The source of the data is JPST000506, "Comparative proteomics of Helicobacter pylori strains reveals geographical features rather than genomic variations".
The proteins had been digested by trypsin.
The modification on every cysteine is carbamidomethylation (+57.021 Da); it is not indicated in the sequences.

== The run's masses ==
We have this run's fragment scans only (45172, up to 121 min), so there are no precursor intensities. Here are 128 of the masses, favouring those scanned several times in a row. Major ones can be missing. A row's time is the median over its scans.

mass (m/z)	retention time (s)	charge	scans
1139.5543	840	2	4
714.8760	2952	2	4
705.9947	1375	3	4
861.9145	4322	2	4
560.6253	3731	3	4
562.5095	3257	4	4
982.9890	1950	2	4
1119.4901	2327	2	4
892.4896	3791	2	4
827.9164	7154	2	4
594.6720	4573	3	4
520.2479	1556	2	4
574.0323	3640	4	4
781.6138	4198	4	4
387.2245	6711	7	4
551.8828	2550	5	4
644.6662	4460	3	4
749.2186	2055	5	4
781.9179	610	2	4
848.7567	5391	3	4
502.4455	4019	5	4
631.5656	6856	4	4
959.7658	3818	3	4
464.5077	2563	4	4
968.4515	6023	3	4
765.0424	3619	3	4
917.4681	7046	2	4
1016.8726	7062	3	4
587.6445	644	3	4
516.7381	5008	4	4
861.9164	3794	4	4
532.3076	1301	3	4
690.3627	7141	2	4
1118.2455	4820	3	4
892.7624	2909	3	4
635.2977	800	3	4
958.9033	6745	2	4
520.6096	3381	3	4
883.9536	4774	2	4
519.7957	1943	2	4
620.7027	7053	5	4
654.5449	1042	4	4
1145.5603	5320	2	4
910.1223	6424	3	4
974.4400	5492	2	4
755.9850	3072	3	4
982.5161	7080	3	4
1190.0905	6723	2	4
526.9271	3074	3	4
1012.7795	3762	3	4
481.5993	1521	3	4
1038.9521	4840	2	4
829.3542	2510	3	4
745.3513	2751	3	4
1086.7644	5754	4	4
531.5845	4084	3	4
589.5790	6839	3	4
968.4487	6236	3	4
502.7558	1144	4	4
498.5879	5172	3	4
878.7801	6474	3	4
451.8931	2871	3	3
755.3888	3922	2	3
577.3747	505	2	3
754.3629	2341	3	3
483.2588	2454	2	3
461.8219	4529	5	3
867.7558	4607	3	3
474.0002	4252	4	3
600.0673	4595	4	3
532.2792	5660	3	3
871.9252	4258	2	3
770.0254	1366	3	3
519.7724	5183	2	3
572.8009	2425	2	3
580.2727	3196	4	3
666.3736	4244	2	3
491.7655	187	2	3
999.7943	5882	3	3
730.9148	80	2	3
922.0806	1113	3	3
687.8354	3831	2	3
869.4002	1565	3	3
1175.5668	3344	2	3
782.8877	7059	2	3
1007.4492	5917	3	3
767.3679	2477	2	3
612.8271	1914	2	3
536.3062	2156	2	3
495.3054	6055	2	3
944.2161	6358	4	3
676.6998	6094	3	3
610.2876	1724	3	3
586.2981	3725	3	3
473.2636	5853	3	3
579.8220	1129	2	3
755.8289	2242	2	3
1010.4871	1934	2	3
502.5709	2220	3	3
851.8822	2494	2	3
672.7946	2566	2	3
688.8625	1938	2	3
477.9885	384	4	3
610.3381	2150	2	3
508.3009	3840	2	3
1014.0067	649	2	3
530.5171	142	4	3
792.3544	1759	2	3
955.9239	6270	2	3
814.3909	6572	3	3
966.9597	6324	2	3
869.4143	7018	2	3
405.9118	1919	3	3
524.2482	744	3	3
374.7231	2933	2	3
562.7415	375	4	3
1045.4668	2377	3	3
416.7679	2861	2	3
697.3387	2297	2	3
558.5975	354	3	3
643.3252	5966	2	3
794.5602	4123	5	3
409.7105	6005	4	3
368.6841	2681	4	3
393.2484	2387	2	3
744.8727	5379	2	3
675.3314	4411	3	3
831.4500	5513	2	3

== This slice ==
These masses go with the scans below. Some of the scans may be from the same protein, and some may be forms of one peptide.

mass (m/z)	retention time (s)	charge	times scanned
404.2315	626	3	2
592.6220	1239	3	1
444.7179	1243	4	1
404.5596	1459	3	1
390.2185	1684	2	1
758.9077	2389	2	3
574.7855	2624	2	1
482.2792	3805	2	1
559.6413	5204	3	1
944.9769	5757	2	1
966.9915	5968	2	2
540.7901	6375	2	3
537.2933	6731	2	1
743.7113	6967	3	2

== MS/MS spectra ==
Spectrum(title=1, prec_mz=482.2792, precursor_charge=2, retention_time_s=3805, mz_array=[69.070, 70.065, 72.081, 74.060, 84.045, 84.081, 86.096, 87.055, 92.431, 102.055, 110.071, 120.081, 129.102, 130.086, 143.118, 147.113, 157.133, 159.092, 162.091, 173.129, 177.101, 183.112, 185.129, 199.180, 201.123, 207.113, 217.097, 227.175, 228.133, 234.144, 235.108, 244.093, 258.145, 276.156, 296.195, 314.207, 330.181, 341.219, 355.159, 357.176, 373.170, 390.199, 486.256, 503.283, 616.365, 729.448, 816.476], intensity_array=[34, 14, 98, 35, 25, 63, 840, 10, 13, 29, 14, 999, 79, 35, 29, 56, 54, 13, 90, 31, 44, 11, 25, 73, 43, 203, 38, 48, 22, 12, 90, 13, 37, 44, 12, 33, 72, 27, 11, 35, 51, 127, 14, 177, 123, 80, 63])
Annotation: 147.11 (y1 +K), 276.16 (y2 +E), 390.20 (y3 +N), 503.28 (y4 +L), 616.37 (y5 +I), 729.45 (y6 +L), 816.48 (y7 +S), 235.11 (b2 +FS), 129.10 (y1-18), 130.09 (y1-17), 258.15 (y2-18), 373.17 (y3-17), 486.26 (y4-17), 217.10 (b2-18), 330.18 (b3-18), 207.11 (a2), 173.13 (SL-28 internal), 183.11 (SL-18 internal), 199.18 (LI-28 internal), 201.12 (SL internal), 227.18 (LI internal), 228.13 (LN internal), 244.09 (NE internal), 296.20 (SLI-18 internal), 314.21 (SLI internal), 341.22 (ILN internal), 357.18 (LNE internal), 84.05 (E-18 immonium), 84.08 (K-17 immonium), 86.10 (L/I immonium), 87.06 (N immonium), 102.06 (E immonium), 120.08 (F immonium)
Best candidate: FSLILNEK
Est. probability: 0.99
Other contenders: none
Protein: Outer membrane protein (HGK51_05195, A0ABD7CDV8)

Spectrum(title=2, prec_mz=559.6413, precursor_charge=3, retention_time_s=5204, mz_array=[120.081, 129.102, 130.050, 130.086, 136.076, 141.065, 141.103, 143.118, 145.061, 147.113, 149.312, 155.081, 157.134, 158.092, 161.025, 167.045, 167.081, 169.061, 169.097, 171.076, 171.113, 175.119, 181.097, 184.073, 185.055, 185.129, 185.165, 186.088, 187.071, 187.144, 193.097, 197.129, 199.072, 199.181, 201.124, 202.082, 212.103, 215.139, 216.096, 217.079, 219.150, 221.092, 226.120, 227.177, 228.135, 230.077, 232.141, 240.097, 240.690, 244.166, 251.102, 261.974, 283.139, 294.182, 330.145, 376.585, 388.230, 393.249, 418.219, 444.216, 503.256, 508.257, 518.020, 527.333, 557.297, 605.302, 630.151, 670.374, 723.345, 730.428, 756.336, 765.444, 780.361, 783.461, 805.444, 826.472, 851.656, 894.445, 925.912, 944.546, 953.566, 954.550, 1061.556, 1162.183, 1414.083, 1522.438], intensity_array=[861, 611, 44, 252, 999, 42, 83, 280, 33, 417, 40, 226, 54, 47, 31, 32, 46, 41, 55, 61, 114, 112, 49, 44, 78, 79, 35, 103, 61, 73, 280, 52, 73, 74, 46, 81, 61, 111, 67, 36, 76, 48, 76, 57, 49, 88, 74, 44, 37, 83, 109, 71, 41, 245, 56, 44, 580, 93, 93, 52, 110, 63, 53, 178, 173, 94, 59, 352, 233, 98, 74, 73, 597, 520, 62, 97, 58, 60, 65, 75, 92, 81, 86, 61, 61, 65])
Annotation: 175.12 (y1 +R), 232.14 (y2 +G), 388.23 (y4 +GV), 503.26 (y5 +N[+0.9840]), 723.35 (y7 +YG), 780.36 (y8 +G), 444.22 (b4), 557.30 (b5 +I), 670.37 (b6 +L), 783.46 (b7 +L), 953.57 (b9 +IG), 158.09 (y1-17), 765.44 (b7-18), 230.08 (GN[+0.9840]G internal), 136.08 (Y immonium)
Best candidate: KEGEILLIGYGN[+0.9840]GVGR via the M+1 peak
Est. probability: 0.90
Other contenders: none
Protein: 1-deoxy-D-xylulose-5-phosphate synthase (dxs, O25121)

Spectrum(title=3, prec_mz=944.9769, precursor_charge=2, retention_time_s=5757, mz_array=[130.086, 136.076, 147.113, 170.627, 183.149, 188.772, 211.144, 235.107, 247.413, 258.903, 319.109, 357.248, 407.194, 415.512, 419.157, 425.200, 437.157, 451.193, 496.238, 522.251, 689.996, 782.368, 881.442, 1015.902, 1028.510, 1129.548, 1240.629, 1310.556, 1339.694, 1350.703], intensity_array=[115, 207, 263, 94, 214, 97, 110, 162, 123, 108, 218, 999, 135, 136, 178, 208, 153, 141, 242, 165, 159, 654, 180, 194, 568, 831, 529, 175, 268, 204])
Annotation: 147.11 (y1 +K), 357.25 (y3 +PI), 1240.63 (y11), 1339.69 (y12 +V), 235.11 (b2 +AY), 130.09 (y1-17), 419.16 (b4-18), 136.08 (Y immonium)
Best candidate: AYDSIVHDACISSLPIK
Est. probability: 0.90
Other contenders: none
Protein: 1-deoxy-D-xylulose-5-phosphate synthase (dxs, O25121)

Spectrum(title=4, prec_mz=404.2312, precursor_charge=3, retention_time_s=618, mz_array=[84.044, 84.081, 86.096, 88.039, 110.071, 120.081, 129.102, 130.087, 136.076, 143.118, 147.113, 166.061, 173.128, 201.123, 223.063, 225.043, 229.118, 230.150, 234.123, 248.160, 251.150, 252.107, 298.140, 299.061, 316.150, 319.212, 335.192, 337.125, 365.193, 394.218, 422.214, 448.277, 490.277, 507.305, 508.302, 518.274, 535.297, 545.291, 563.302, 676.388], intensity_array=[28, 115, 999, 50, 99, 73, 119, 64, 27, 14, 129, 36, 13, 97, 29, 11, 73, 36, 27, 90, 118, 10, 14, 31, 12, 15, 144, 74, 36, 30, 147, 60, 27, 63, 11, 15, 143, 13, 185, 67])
Annotation: 147.11 (y1 +K), 248.16 (y2 +T), 335.19 (y3 +S), 448.28 (y4 +L), 563.30 (y5 +D), 676.39 (y6 +L), 251.15 (b2 +IH), 365.19 (b3 +N), 422.21 (b4 +G), 535.30 (b5 +L), 129.10 (y1-18), 130.09 (y1-17), 230.15 (y2-18), 545.29 (y5-18), 518.27 (b5-17), 394.22 (a4), 507.31 (a5), 173.13 (LS-28 internal), 201.12 (LS internal), 229.12 (LD internal), 252.11 (HN internal), 298.14 (DLS-18 internal), 316.15 (DLS internal), 84.08 (K-17 immonium), 86.10 (L/I immonium), 88.04 (D immonium), 110.07 (H immonium)
Best candidate: IHNGLLDLSTK
Est. probability: 0.99
Other contenders: none
Protein: a variant or close relative of Outer membrane protein (HGK51_05195, A0ABD7CDV8)

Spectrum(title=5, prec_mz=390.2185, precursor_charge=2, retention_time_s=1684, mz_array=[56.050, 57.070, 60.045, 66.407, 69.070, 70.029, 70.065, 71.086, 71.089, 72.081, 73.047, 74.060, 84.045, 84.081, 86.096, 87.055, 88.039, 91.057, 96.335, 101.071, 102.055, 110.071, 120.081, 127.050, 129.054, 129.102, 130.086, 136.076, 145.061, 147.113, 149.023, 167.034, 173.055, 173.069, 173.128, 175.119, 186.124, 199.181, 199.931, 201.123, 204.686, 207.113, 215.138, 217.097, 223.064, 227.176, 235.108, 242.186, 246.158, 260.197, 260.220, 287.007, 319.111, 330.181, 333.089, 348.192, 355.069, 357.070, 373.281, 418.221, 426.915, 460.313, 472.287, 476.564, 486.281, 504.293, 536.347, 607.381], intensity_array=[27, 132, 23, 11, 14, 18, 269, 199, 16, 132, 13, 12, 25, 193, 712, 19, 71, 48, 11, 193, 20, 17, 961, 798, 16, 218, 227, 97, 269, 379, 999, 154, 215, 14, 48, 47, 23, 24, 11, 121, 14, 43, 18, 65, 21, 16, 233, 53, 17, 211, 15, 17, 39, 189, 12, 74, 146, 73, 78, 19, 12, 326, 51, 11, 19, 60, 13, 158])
Annotation: 147.11 (y1 +K), 260.20 (y2 +L), 373.28 (y3 +L), 460.31 (y4 +S), 607.38 (y5 +F), 173.06 (b2 +GD), 129.10 (y1-18), 130.09 (y1-17), 242.19 (y2-18), 145.06 (a2), 173.13 (SL-28 internal), 199.18 (LL-28 internal), 201.12 (SL internal), 207.11 (FS-28 internal), 217.10 (FS-18 internal), 227.18 (LL internal), 235.11 (FS internal), 330.18 (FSL-18 internal), 348.19 (FSL internal), 60.05 (S immonium), 84.08 (K-17 immonium), 86.10 (L/I immonium), 88.04 (D immonium), 120.08 (F immonium)
Best candidate: GDFSLLK
Est. probability: 0.85
Other contenders: none
Protein: Outer membrane protein (HGK51_05195, A0ABD7CDV8)

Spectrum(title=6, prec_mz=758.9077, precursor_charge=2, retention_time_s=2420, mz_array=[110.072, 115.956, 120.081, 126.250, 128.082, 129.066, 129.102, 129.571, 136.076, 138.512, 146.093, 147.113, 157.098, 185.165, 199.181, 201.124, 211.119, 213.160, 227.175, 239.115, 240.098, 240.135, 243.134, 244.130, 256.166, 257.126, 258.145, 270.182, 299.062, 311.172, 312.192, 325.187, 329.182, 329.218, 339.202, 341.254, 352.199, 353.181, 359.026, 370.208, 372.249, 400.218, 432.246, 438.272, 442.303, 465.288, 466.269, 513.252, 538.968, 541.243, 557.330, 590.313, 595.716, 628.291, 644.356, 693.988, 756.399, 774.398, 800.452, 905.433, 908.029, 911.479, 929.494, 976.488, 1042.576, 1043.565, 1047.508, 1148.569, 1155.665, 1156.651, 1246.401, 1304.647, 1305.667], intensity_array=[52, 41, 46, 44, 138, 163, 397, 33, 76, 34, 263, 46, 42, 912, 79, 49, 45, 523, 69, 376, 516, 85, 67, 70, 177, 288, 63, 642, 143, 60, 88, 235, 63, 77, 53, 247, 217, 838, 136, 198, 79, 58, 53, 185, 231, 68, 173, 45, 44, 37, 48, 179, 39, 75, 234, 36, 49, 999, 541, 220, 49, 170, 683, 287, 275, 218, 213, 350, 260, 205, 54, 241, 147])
Annotation: 147.11 (y1 +K), 432.25 (y4 +GLD), 590.31 (y6 +GT), 774.40 (y8 +PS), 905.43 (y9 +M), 976.49 (y10 +A), 1047.51 (y11 +A), 1148.57 (y12 +T), 1304.65 (y14 +GV), 213.16 (b2 +IV), 270.18 (b3 +G), 129.10 (y1-18), 244.13 (y2-18), 756.40 (y8-18), 185.17 (a2), 240.14 (GVT-18 internal), 256.17 (VGV internal), 258.15 (GVT internal), 329.18 (GVTA internal)
Best candidate: IVGVTAAMPSGTGLDK
Est. probability: 0.99
Other contenders: none
Protein: 1-deoxy-D-xylulose-5-phosphate synthase (dxs, O25121)

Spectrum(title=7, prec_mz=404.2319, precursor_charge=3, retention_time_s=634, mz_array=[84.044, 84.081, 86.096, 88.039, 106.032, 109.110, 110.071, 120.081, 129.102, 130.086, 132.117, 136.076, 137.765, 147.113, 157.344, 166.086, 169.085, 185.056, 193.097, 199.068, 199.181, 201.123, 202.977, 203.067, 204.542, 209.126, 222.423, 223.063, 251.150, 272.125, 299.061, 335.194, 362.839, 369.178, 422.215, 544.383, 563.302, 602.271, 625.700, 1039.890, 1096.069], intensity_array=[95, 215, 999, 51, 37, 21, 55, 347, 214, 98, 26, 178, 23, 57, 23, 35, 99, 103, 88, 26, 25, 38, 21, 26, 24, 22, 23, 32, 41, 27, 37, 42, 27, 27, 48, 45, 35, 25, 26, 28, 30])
Same precursor as scan 4 and at about the same time. Recurring here: scan 4's b2, b4, y1, y3 and y5.
Annotation: 147.11 (y1 +K), 335.19 (y3 +ST), 563.30 (y5 +DL), 251.15 (b2 +IH), 422.22 (b4 +NG), 129.10 (y1-18), 130.09 (y1-17), 84.08 (K-17 immonium), 86.10 (L/I immonium), 88.04 (D immonium), 110.07 (H immonium)
Best candidate: IHNGLLDLSTK
Est. probability: 0.98
Other contenders: none
Protein: a variant or close relative of Outer membrane protein (HGK51_05195, A0ABD7CDV8)

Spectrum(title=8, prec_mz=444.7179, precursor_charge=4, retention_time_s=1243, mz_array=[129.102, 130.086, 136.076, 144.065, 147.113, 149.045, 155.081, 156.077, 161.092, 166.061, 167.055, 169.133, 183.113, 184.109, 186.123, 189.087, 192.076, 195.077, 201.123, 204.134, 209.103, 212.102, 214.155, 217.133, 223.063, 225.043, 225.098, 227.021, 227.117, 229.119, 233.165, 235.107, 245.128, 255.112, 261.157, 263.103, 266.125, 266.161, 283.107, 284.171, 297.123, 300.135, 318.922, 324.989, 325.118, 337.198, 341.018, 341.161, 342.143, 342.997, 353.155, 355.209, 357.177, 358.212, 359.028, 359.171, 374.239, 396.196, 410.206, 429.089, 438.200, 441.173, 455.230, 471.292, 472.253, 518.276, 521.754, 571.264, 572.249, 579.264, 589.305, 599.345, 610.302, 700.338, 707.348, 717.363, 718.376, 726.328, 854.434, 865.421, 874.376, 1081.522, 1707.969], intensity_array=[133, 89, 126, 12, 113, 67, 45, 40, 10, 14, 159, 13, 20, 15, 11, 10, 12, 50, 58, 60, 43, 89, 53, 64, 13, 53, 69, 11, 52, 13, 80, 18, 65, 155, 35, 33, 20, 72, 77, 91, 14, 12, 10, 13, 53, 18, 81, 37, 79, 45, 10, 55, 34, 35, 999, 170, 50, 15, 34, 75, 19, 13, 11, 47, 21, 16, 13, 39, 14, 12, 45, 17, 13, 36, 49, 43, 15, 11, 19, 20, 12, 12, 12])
Annotation: 147.11 (y1 +K), 284.17 (y2 +H), 355.21 (y3 +A), 518.28 (y4 +Y), 589.31 (y5 +A), 717.36 (y6 +Q), 854.43 (y7 +H), 521.75 (y9^2+ +TS), 579.26 (y10^2+ +D), 212.10 (b2 +NP), 359.17 (b3 +F), 472.25 (b4 +I), 129.10 (y1-18), 130.09 (y1-17), 266.16 (y2-18), 337.20 (y3-18), 700.34 (y6-17), 195.08 (b2-17), 341.16 (b3-18), 342.14 (b3-17), 455.23 (b4-17), 184.11 (a2), 353.16 (SHQ internal), 358.21 (PFI internal), 441.17 (DTSH internal), 136.08 (Y immonium)
Best candidate: NPFIFDTSHQAYAHK
Est. probability: 0.99
Other contenders: none
Protein: 1-deoxy-D-xylulose-5-phosphate synthase (dxs, O25121)

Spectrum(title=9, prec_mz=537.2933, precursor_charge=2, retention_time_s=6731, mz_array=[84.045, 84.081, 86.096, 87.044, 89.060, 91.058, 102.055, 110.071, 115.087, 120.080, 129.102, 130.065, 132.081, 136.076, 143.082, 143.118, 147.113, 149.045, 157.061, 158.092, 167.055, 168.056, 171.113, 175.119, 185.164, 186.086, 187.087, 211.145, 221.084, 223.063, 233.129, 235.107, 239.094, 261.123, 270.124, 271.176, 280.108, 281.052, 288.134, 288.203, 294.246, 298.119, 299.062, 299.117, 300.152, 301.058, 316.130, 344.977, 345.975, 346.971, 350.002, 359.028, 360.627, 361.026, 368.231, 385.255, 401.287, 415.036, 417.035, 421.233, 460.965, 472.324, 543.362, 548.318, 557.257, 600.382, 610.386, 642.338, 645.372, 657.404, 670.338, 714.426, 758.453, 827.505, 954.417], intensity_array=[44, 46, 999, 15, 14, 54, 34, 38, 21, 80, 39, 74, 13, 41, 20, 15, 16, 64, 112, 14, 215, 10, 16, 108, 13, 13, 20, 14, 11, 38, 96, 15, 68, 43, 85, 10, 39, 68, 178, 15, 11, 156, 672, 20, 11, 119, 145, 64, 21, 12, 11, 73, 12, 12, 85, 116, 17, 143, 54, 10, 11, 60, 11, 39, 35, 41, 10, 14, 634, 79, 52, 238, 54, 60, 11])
Annotation: 175.12 (y1 +R), 288.20 (y2 +L), 385.26 (y3 +P), 548.32 (y4 +Y), 645.37 (y5 +P), 758.45 (y6 +I), 316.13 (b2 +EW), 158.09 (y1-17), 271.18 (y2-17), 368.23 (y3-17), 298.12 (b2-18), 102.06 (a1), 288.13 (a2), 211.15 (IP internal), 233.13 (PY-28 internal), 261.12 (PY internal), 84.05 (E-18 immonium), 86.10 (L/I immonium), 136.08 (Y immonium)
Best candidate: EWIPYPLR
Est. probability: 0.99
Other contenders: none
Protein: Outer membrane protein (HGK51_05195, A0ABD7CDV8)

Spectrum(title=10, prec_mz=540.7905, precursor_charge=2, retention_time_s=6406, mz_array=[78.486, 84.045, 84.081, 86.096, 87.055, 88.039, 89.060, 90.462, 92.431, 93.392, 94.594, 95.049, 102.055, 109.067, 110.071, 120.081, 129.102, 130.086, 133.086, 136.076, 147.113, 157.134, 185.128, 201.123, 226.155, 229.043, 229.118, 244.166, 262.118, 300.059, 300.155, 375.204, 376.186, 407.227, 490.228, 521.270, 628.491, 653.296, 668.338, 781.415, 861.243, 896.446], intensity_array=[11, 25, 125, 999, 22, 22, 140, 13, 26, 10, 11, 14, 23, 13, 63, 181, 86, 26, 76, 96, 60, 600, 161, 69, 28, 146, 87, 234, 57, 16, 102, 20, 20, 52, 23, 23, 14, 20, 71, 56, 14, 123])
Annotation: 147.11 (y1 +K), 244.17 (y2 +P), 407.23 (y3 +Y), 521.27 (y4 +N), 668.34 (y5 +F), 781.42 (y6 +L), 896.45 (y7 +D), 185.13 (b2 +AL), 300.16 (b3 +D), 129.10 (y1-18), 130.09 (y1-17), 226.16 (y2-18), 157.13 (a2), 201.12 (LD-28 internal), 229.12 (LD internal), 262.12 (FN internal), 375.20 (LFN internal), 376.19 (DLF internal), 490.23 (DLFN internal), 84.08 (K-17 immonium), 86.10 (L/I immonium), 87.06 (N immonium), 88.04 (D immonium), 120.08 (F immonium), 136.08 (Y immonium)
Best candidate: ALDLFNYPK
Est. probability: 0.99
Other contenders: none
Protein: Outer membrane protein (HGK51_05195, A0ABD7CDV8)

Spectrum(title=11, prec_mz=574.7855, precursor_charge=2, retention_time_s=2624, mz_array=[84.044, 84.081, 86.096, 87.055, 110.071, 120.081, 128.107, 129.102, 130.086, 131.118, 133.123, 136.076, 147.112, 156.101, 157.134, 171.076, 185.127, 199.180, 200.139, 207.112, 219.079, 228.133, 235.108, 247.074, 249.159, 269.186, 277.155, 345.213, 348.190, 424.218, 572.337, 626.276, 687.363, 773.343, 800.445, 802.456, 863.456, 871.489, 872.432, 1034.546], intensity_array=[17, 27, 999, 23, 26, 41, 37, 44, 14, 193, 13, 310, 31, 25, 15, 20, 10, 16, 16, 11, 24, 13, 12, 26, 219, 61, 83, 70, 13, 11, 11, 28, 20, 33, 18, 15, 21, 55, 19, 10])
Annotation: 147.11 (y1 +K), 424.22 (y3 +NY), 626.28 (y5 +SD), 773.34 (y6 +F), 277.16 (b2 +LY), 129.10 (y1-18), 130.09 (y1-17), 249.16 (a2), 207.11 (FS-28 internal), 235.11 (FS internal), 84.08 (K-17 immonium), 86.10 (L/I immonium), 87.06 (N immonium), 120.08 (F immonium), 136.08 (Y immonium)
Best candidate: LYVFSDNYK
Est. probability: 0.50
Other contenders: IYVFSDNYK (prob. 0.50)
The sequence fits with Ile and with Leu.
Protein: 1-deoxy-D-xylulose-5-phosphate synthase (dxs, O25121)
Apparently also in the isolation window: IYALENLPSK [z=2] - 348.19 (b3), 687.36 (y6), 800.45 (y7), 871.49 (y8), 1034.55 (y9)

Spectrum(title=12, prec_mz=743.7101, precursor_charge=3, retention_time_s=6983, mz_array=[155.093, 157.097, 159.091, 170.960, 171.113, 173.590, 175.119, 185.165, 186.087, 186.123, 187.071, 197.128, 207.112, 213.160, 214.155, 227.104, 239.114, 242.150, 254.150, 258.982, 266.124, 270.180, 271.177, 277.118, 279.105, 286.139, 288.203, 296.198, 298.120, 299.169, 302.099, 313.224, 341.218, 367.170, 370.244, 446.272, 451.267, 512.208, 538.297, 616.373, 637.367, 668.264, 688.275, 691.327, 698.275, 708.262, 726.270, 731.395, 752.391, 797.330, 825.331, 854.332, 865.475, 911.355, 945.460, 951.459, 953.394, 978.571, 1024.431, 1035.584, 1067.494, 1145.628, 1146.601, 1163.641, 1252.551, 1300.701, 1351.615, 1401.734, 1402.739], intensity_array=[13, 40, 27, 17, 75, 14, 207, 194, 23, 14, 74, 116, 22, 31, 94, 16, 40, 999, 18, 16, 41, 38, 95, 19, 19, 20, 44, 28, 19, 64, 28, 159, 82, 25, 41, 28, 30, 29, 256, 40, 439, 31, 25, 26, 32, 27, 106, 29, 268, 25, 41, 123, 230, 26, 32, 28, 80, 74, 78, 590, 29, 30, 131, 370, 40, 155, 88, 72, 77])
Annotation: 175.12 (y1 +R), 288.20 (y2 +L), 451.27 (y3 +Y), 538.30 (y4 +S), 637.37 (y5 +V), 752.39 (y6 +D), 865.48 (y7 +L), 1035.58 (y9 +GL), 1163.64 (y10 +Q), 1300.70 (y11 +H), 242.15 (b3 +AGI), 341.22 (b4 +V), 271.18 (y2-17), 1145.63 (y10-18), 214.16 (a3), 313.22 (a4), 157.10 (VG internal), 171.11 (GI internal), 185.17 (IV-28 internal), 186.09 (QG internal), 187.07 (GE internal), 213.16 (IV internal), 239.11 (TH internal), 266.12 (HQ internal), 270.18 (GIV internal), 286.14 (VGE internal), 299.17 (QGL internal), 302.10 (GED internal), 367.17 (THQ internal)
Best candidate: AGIVGEDGETHQGLLDVSYLR
Est. probability: 0.99
Other contenders: none
Protein: 1-deoxy-D-xylulose-5-phosphate synthase (dxs, O25121)

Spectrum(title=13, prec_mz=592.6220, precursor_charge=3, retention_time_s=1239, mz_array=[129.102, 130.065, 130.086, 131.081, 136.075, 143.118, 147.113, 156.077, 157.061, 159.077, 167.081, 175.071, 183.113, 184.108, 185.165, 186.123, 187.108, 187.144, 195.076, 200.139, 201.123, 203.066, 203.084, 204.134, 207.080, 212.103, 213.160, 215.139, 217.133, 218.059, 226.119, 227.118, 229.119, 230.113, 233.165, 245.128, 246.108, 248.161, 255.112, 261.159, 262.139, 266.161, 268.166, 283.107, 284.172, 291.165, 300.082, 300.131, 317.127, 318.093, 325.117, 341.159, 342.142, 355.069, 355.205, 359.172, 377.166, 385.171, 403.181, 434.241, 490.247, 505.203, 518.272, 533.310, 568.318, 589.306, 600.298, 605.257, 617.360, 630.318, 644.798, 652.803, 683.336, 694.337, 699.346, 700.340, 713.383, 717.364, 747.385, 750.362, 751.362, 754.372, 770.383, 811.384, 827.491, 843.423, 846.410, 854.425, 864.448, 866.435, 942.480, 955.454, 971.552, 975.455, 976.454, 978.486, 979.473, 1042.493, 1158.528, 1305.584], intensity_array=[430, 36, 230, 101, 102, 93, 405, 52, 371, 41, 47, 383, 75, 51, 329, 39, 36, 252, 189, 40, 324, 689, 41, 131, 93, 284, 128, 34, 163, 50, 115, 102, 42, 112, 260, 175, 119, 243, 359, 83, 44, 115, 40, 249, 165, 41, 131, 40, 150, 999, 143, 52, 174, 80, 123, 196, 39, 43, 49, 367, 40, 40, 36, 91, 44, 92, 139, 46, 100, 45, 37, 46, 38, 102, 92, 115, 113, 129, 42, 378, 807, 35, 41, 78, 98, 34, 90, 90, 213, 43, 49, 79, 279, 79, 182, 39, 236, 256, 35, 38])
Same neutral mass as scan 8, at another charge and at about the same time. Shared peaks include that scan's b3, y1, y2, y3, y4, y5, y6 and y7.
Annotation: 147.11 (y1 +K), 284.17 (y2 +H), 355.21 (y3 +A), 518.27 (y4 +Y), 589.31 (y5 +A), 717.36 (y6 +Q), 854.43 (y7 +H), 1042.49 (y9 +TS), 652.80 (y11^2+ +FD), 212.10 (b2 +NP), 359.17 (b3 +F), 129.10 (y1-18), 130.09 (y1-17), 266.16 (y2-18), 700.34 (y6-17), 195.08 (b2-17), 341.16 (b3-18), 342.14 (b3-17), 184.11 (a2), 136.08 (Y immonium)
Best candidate: NPFIFDTSHQAYAHK
Est. probability: 0.99
Other contenders: none
Protein: 1-deoxy-D-xylulose-5-phosphate synthase (dxs, O25121)
Apparently also in the isolation window: VGGKEEITQVATISANSDHNIGK [z=4] - 204.13 (y2), 568.32 (y5), 600.30 (b6), 713.38 (b7), 770.38 (y7), 955.45 (y9)

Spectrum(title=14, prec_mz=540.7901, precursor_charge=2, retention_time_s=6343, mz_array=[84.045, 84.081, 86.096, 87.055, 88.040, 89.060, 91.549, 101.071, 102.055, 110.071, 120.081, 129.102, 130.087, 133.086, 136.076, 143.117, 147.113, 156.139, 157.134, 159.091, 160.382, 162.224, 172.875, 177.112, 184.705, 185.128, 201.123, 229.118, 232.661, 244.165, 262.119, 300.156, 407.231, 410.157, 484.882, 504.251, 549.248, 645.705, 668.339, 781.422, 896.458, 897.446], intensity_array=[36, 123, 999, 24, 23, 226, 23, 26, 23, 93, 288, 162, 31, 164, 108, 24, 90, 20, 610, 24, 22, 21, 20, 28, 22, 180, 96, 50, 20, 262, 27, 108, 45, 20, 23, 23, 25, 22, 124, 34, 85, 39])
Same precursor as scan 10. The peaks in common include scan 10's b2, b3, y1, y2, y3, y5, y6 and y7.
Annotation: 147.11 (y1 +K), 244.17 (y2 +P), 407.23 (y3 +Y), 668.34 (y5 +FN), 781.42 (y6 +L), 896.46 (y7 +D), 185.13 (b2 +AL), 300.16 (b3 +D), 129.10 (y1-18), 130.09 (y1-17), 504.25 (y4-17), 157.13 (a2), 201.12 (LD-28 internal), 229.12 (LD internal), 262.12 (FN internal), 84.08 (K-17 immonium), 86.10 (L/I immonium), 87.06 (N immonium), 88.04 (D immonium), 120.08 (F immonium), 136.08 (Y immonium)
Best candidate: ALDLFNYPK
Est. probability: 0.99
Other contenders: none
Protein: Outer membrane protein (HGK51_05195, A0ABD7CDV8)

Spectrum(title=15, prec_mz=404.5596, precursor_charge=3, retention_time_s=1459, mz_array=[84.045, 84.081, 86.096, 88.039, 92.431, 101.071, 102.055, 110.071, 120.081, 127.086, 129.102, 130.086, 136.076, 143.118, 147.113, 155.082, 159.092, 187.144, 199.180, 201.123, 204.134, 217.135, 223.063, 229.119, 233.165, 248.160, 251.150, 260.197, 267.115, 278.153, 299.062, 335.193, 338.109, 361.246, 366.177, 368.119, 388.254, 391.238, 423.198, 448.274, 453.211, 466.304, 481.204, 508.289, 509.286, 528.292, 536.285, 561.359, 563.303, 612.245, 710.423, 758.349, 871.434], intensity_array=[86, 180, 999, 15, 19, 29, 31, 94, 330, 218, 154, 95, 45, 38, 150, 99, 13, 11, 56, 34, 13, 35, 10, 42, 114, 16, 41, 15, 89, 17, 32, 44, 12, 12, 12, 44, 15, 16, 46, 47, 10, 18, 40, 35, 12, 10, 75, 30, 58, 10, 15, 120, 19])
Relative to scan 7, the neutral mass is about 0.98 Da heavier. Shared peaks include that scan's b2, y1, y3 and y5. Moved by the same mass: that scan's b4 to 423.20.
Annotation: 147.11 (y1 +K), 248.16 (y2 +T), 335.19 (y3 +S), 448.27 (y4 +L), 563.30 (y5 +D), 251.15 (b2 +IH), 366.18 (b3 +N[+0.9840]), 423.20 (b4 +G), 536.29 (b5 +L), 129.10 (y1-18), 130.09 (y1-17), 159.09 (y3-18^2+), 508.29 (a5), 201.12 (LS internal), 229.12 (LD internal), 84.08 (K-17 immonium), 86.10 (L/I immonium), 88.04 (D immonium), 110.07 (H immonium)
Best candidate: IHN[+0.9840]GLLDLSTK
Est. probability: 0.99
Other contenders: none
Protein: a variant or close relative of Outer membrane protein (HGK51_05195, A0ABD7CDV8)

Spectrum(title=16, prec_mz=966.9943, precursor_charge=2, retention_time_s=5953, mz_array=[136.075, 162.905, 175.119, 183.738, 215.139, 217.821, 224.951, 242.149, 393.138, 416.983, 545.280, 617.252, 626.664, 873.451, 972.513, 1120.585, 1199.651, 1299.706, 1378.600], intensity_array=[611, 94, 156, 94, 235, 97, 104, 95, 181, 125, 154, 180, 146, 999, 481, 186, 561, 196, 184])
Annotation: 175.12 (y1 +R), 545.28 (y4 +NQQ), 873.45 (y7 +SQI), 1199.65 (y10 +NLV), 617.25 (b5-18), 215.14 (a2), 242.15 (QI internal), 393.14 (YND internal), 136.08 (Y immonium)
Best candidate: EIYNDVNLVSQINQQR
Est. probability: 0.90
Other contenders: none
Protein: a variant or close relative of Outer membrane protein (HGK51_05195, A0ABD7CDV8)

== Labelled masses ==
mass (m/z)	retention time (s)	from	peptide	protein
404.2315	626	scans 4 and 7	IHNGLLDLSTK	a variant or close relative of Outer membrane protein (A0ABD7CDV8)
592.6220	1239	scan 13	NPFIFDTSHQAYAHK	dxs
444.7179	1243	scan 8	NPFIFDTSHQAYAHK	dxs
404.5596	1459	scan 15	IHN[+0.9840]GLLDLSTK	a variant or close relative of Outer membrane protein (A0ABD7CDV8)
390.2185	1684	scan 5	GDFSLLK	Outer membrane protein (A0ABD7CDV8)
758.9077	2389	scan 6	IVGVTAAMPSGTGLDK	dxs
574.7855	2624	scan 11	LYVFSDNYK (I or L uncertain)	dxs
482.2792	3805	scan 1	FSLILNEK	Outer membrane protein (A0ABD7CDV8)
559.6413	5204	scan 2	KEGEILLIGYGN[+0.9840]GVGR via the M+1 peak	dxs
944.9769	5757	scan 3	AYDSIVHDACISSLPIK	dxs
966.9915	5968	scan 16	EIYNDVNLVSQINQQR	a variant or close relative of Outer membrane protein (A0ABD7CDV8)
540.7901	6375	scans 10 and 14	ALDLFNYPK	Outer membrane protein (A0ABD7CDV8)
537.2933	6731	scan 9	EWIPYPLR	Outer membrane protein (A0ABD7CDV8)
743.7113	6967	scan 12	AGIVGEDGETHQGLLDVSYLR	dxs

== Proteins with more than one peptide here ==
- Scans 1, 4, 5, 7, 9, 10, 14, 15 and 16: 6 peptides of Outer membrane protein (HGK51_05195, A0ABD7CDV8) or of its close relatives.
- Scans 2, 3, 6, 8, 11, 12 and 13: 6 peptides of 1-deoxy-D-xylulose-5-phosphate synthase (dxs, O25121). These scans cover residues 62-76, 329-344, 389-405, 411-431, 493-508 and 548-556 of its 618 residues.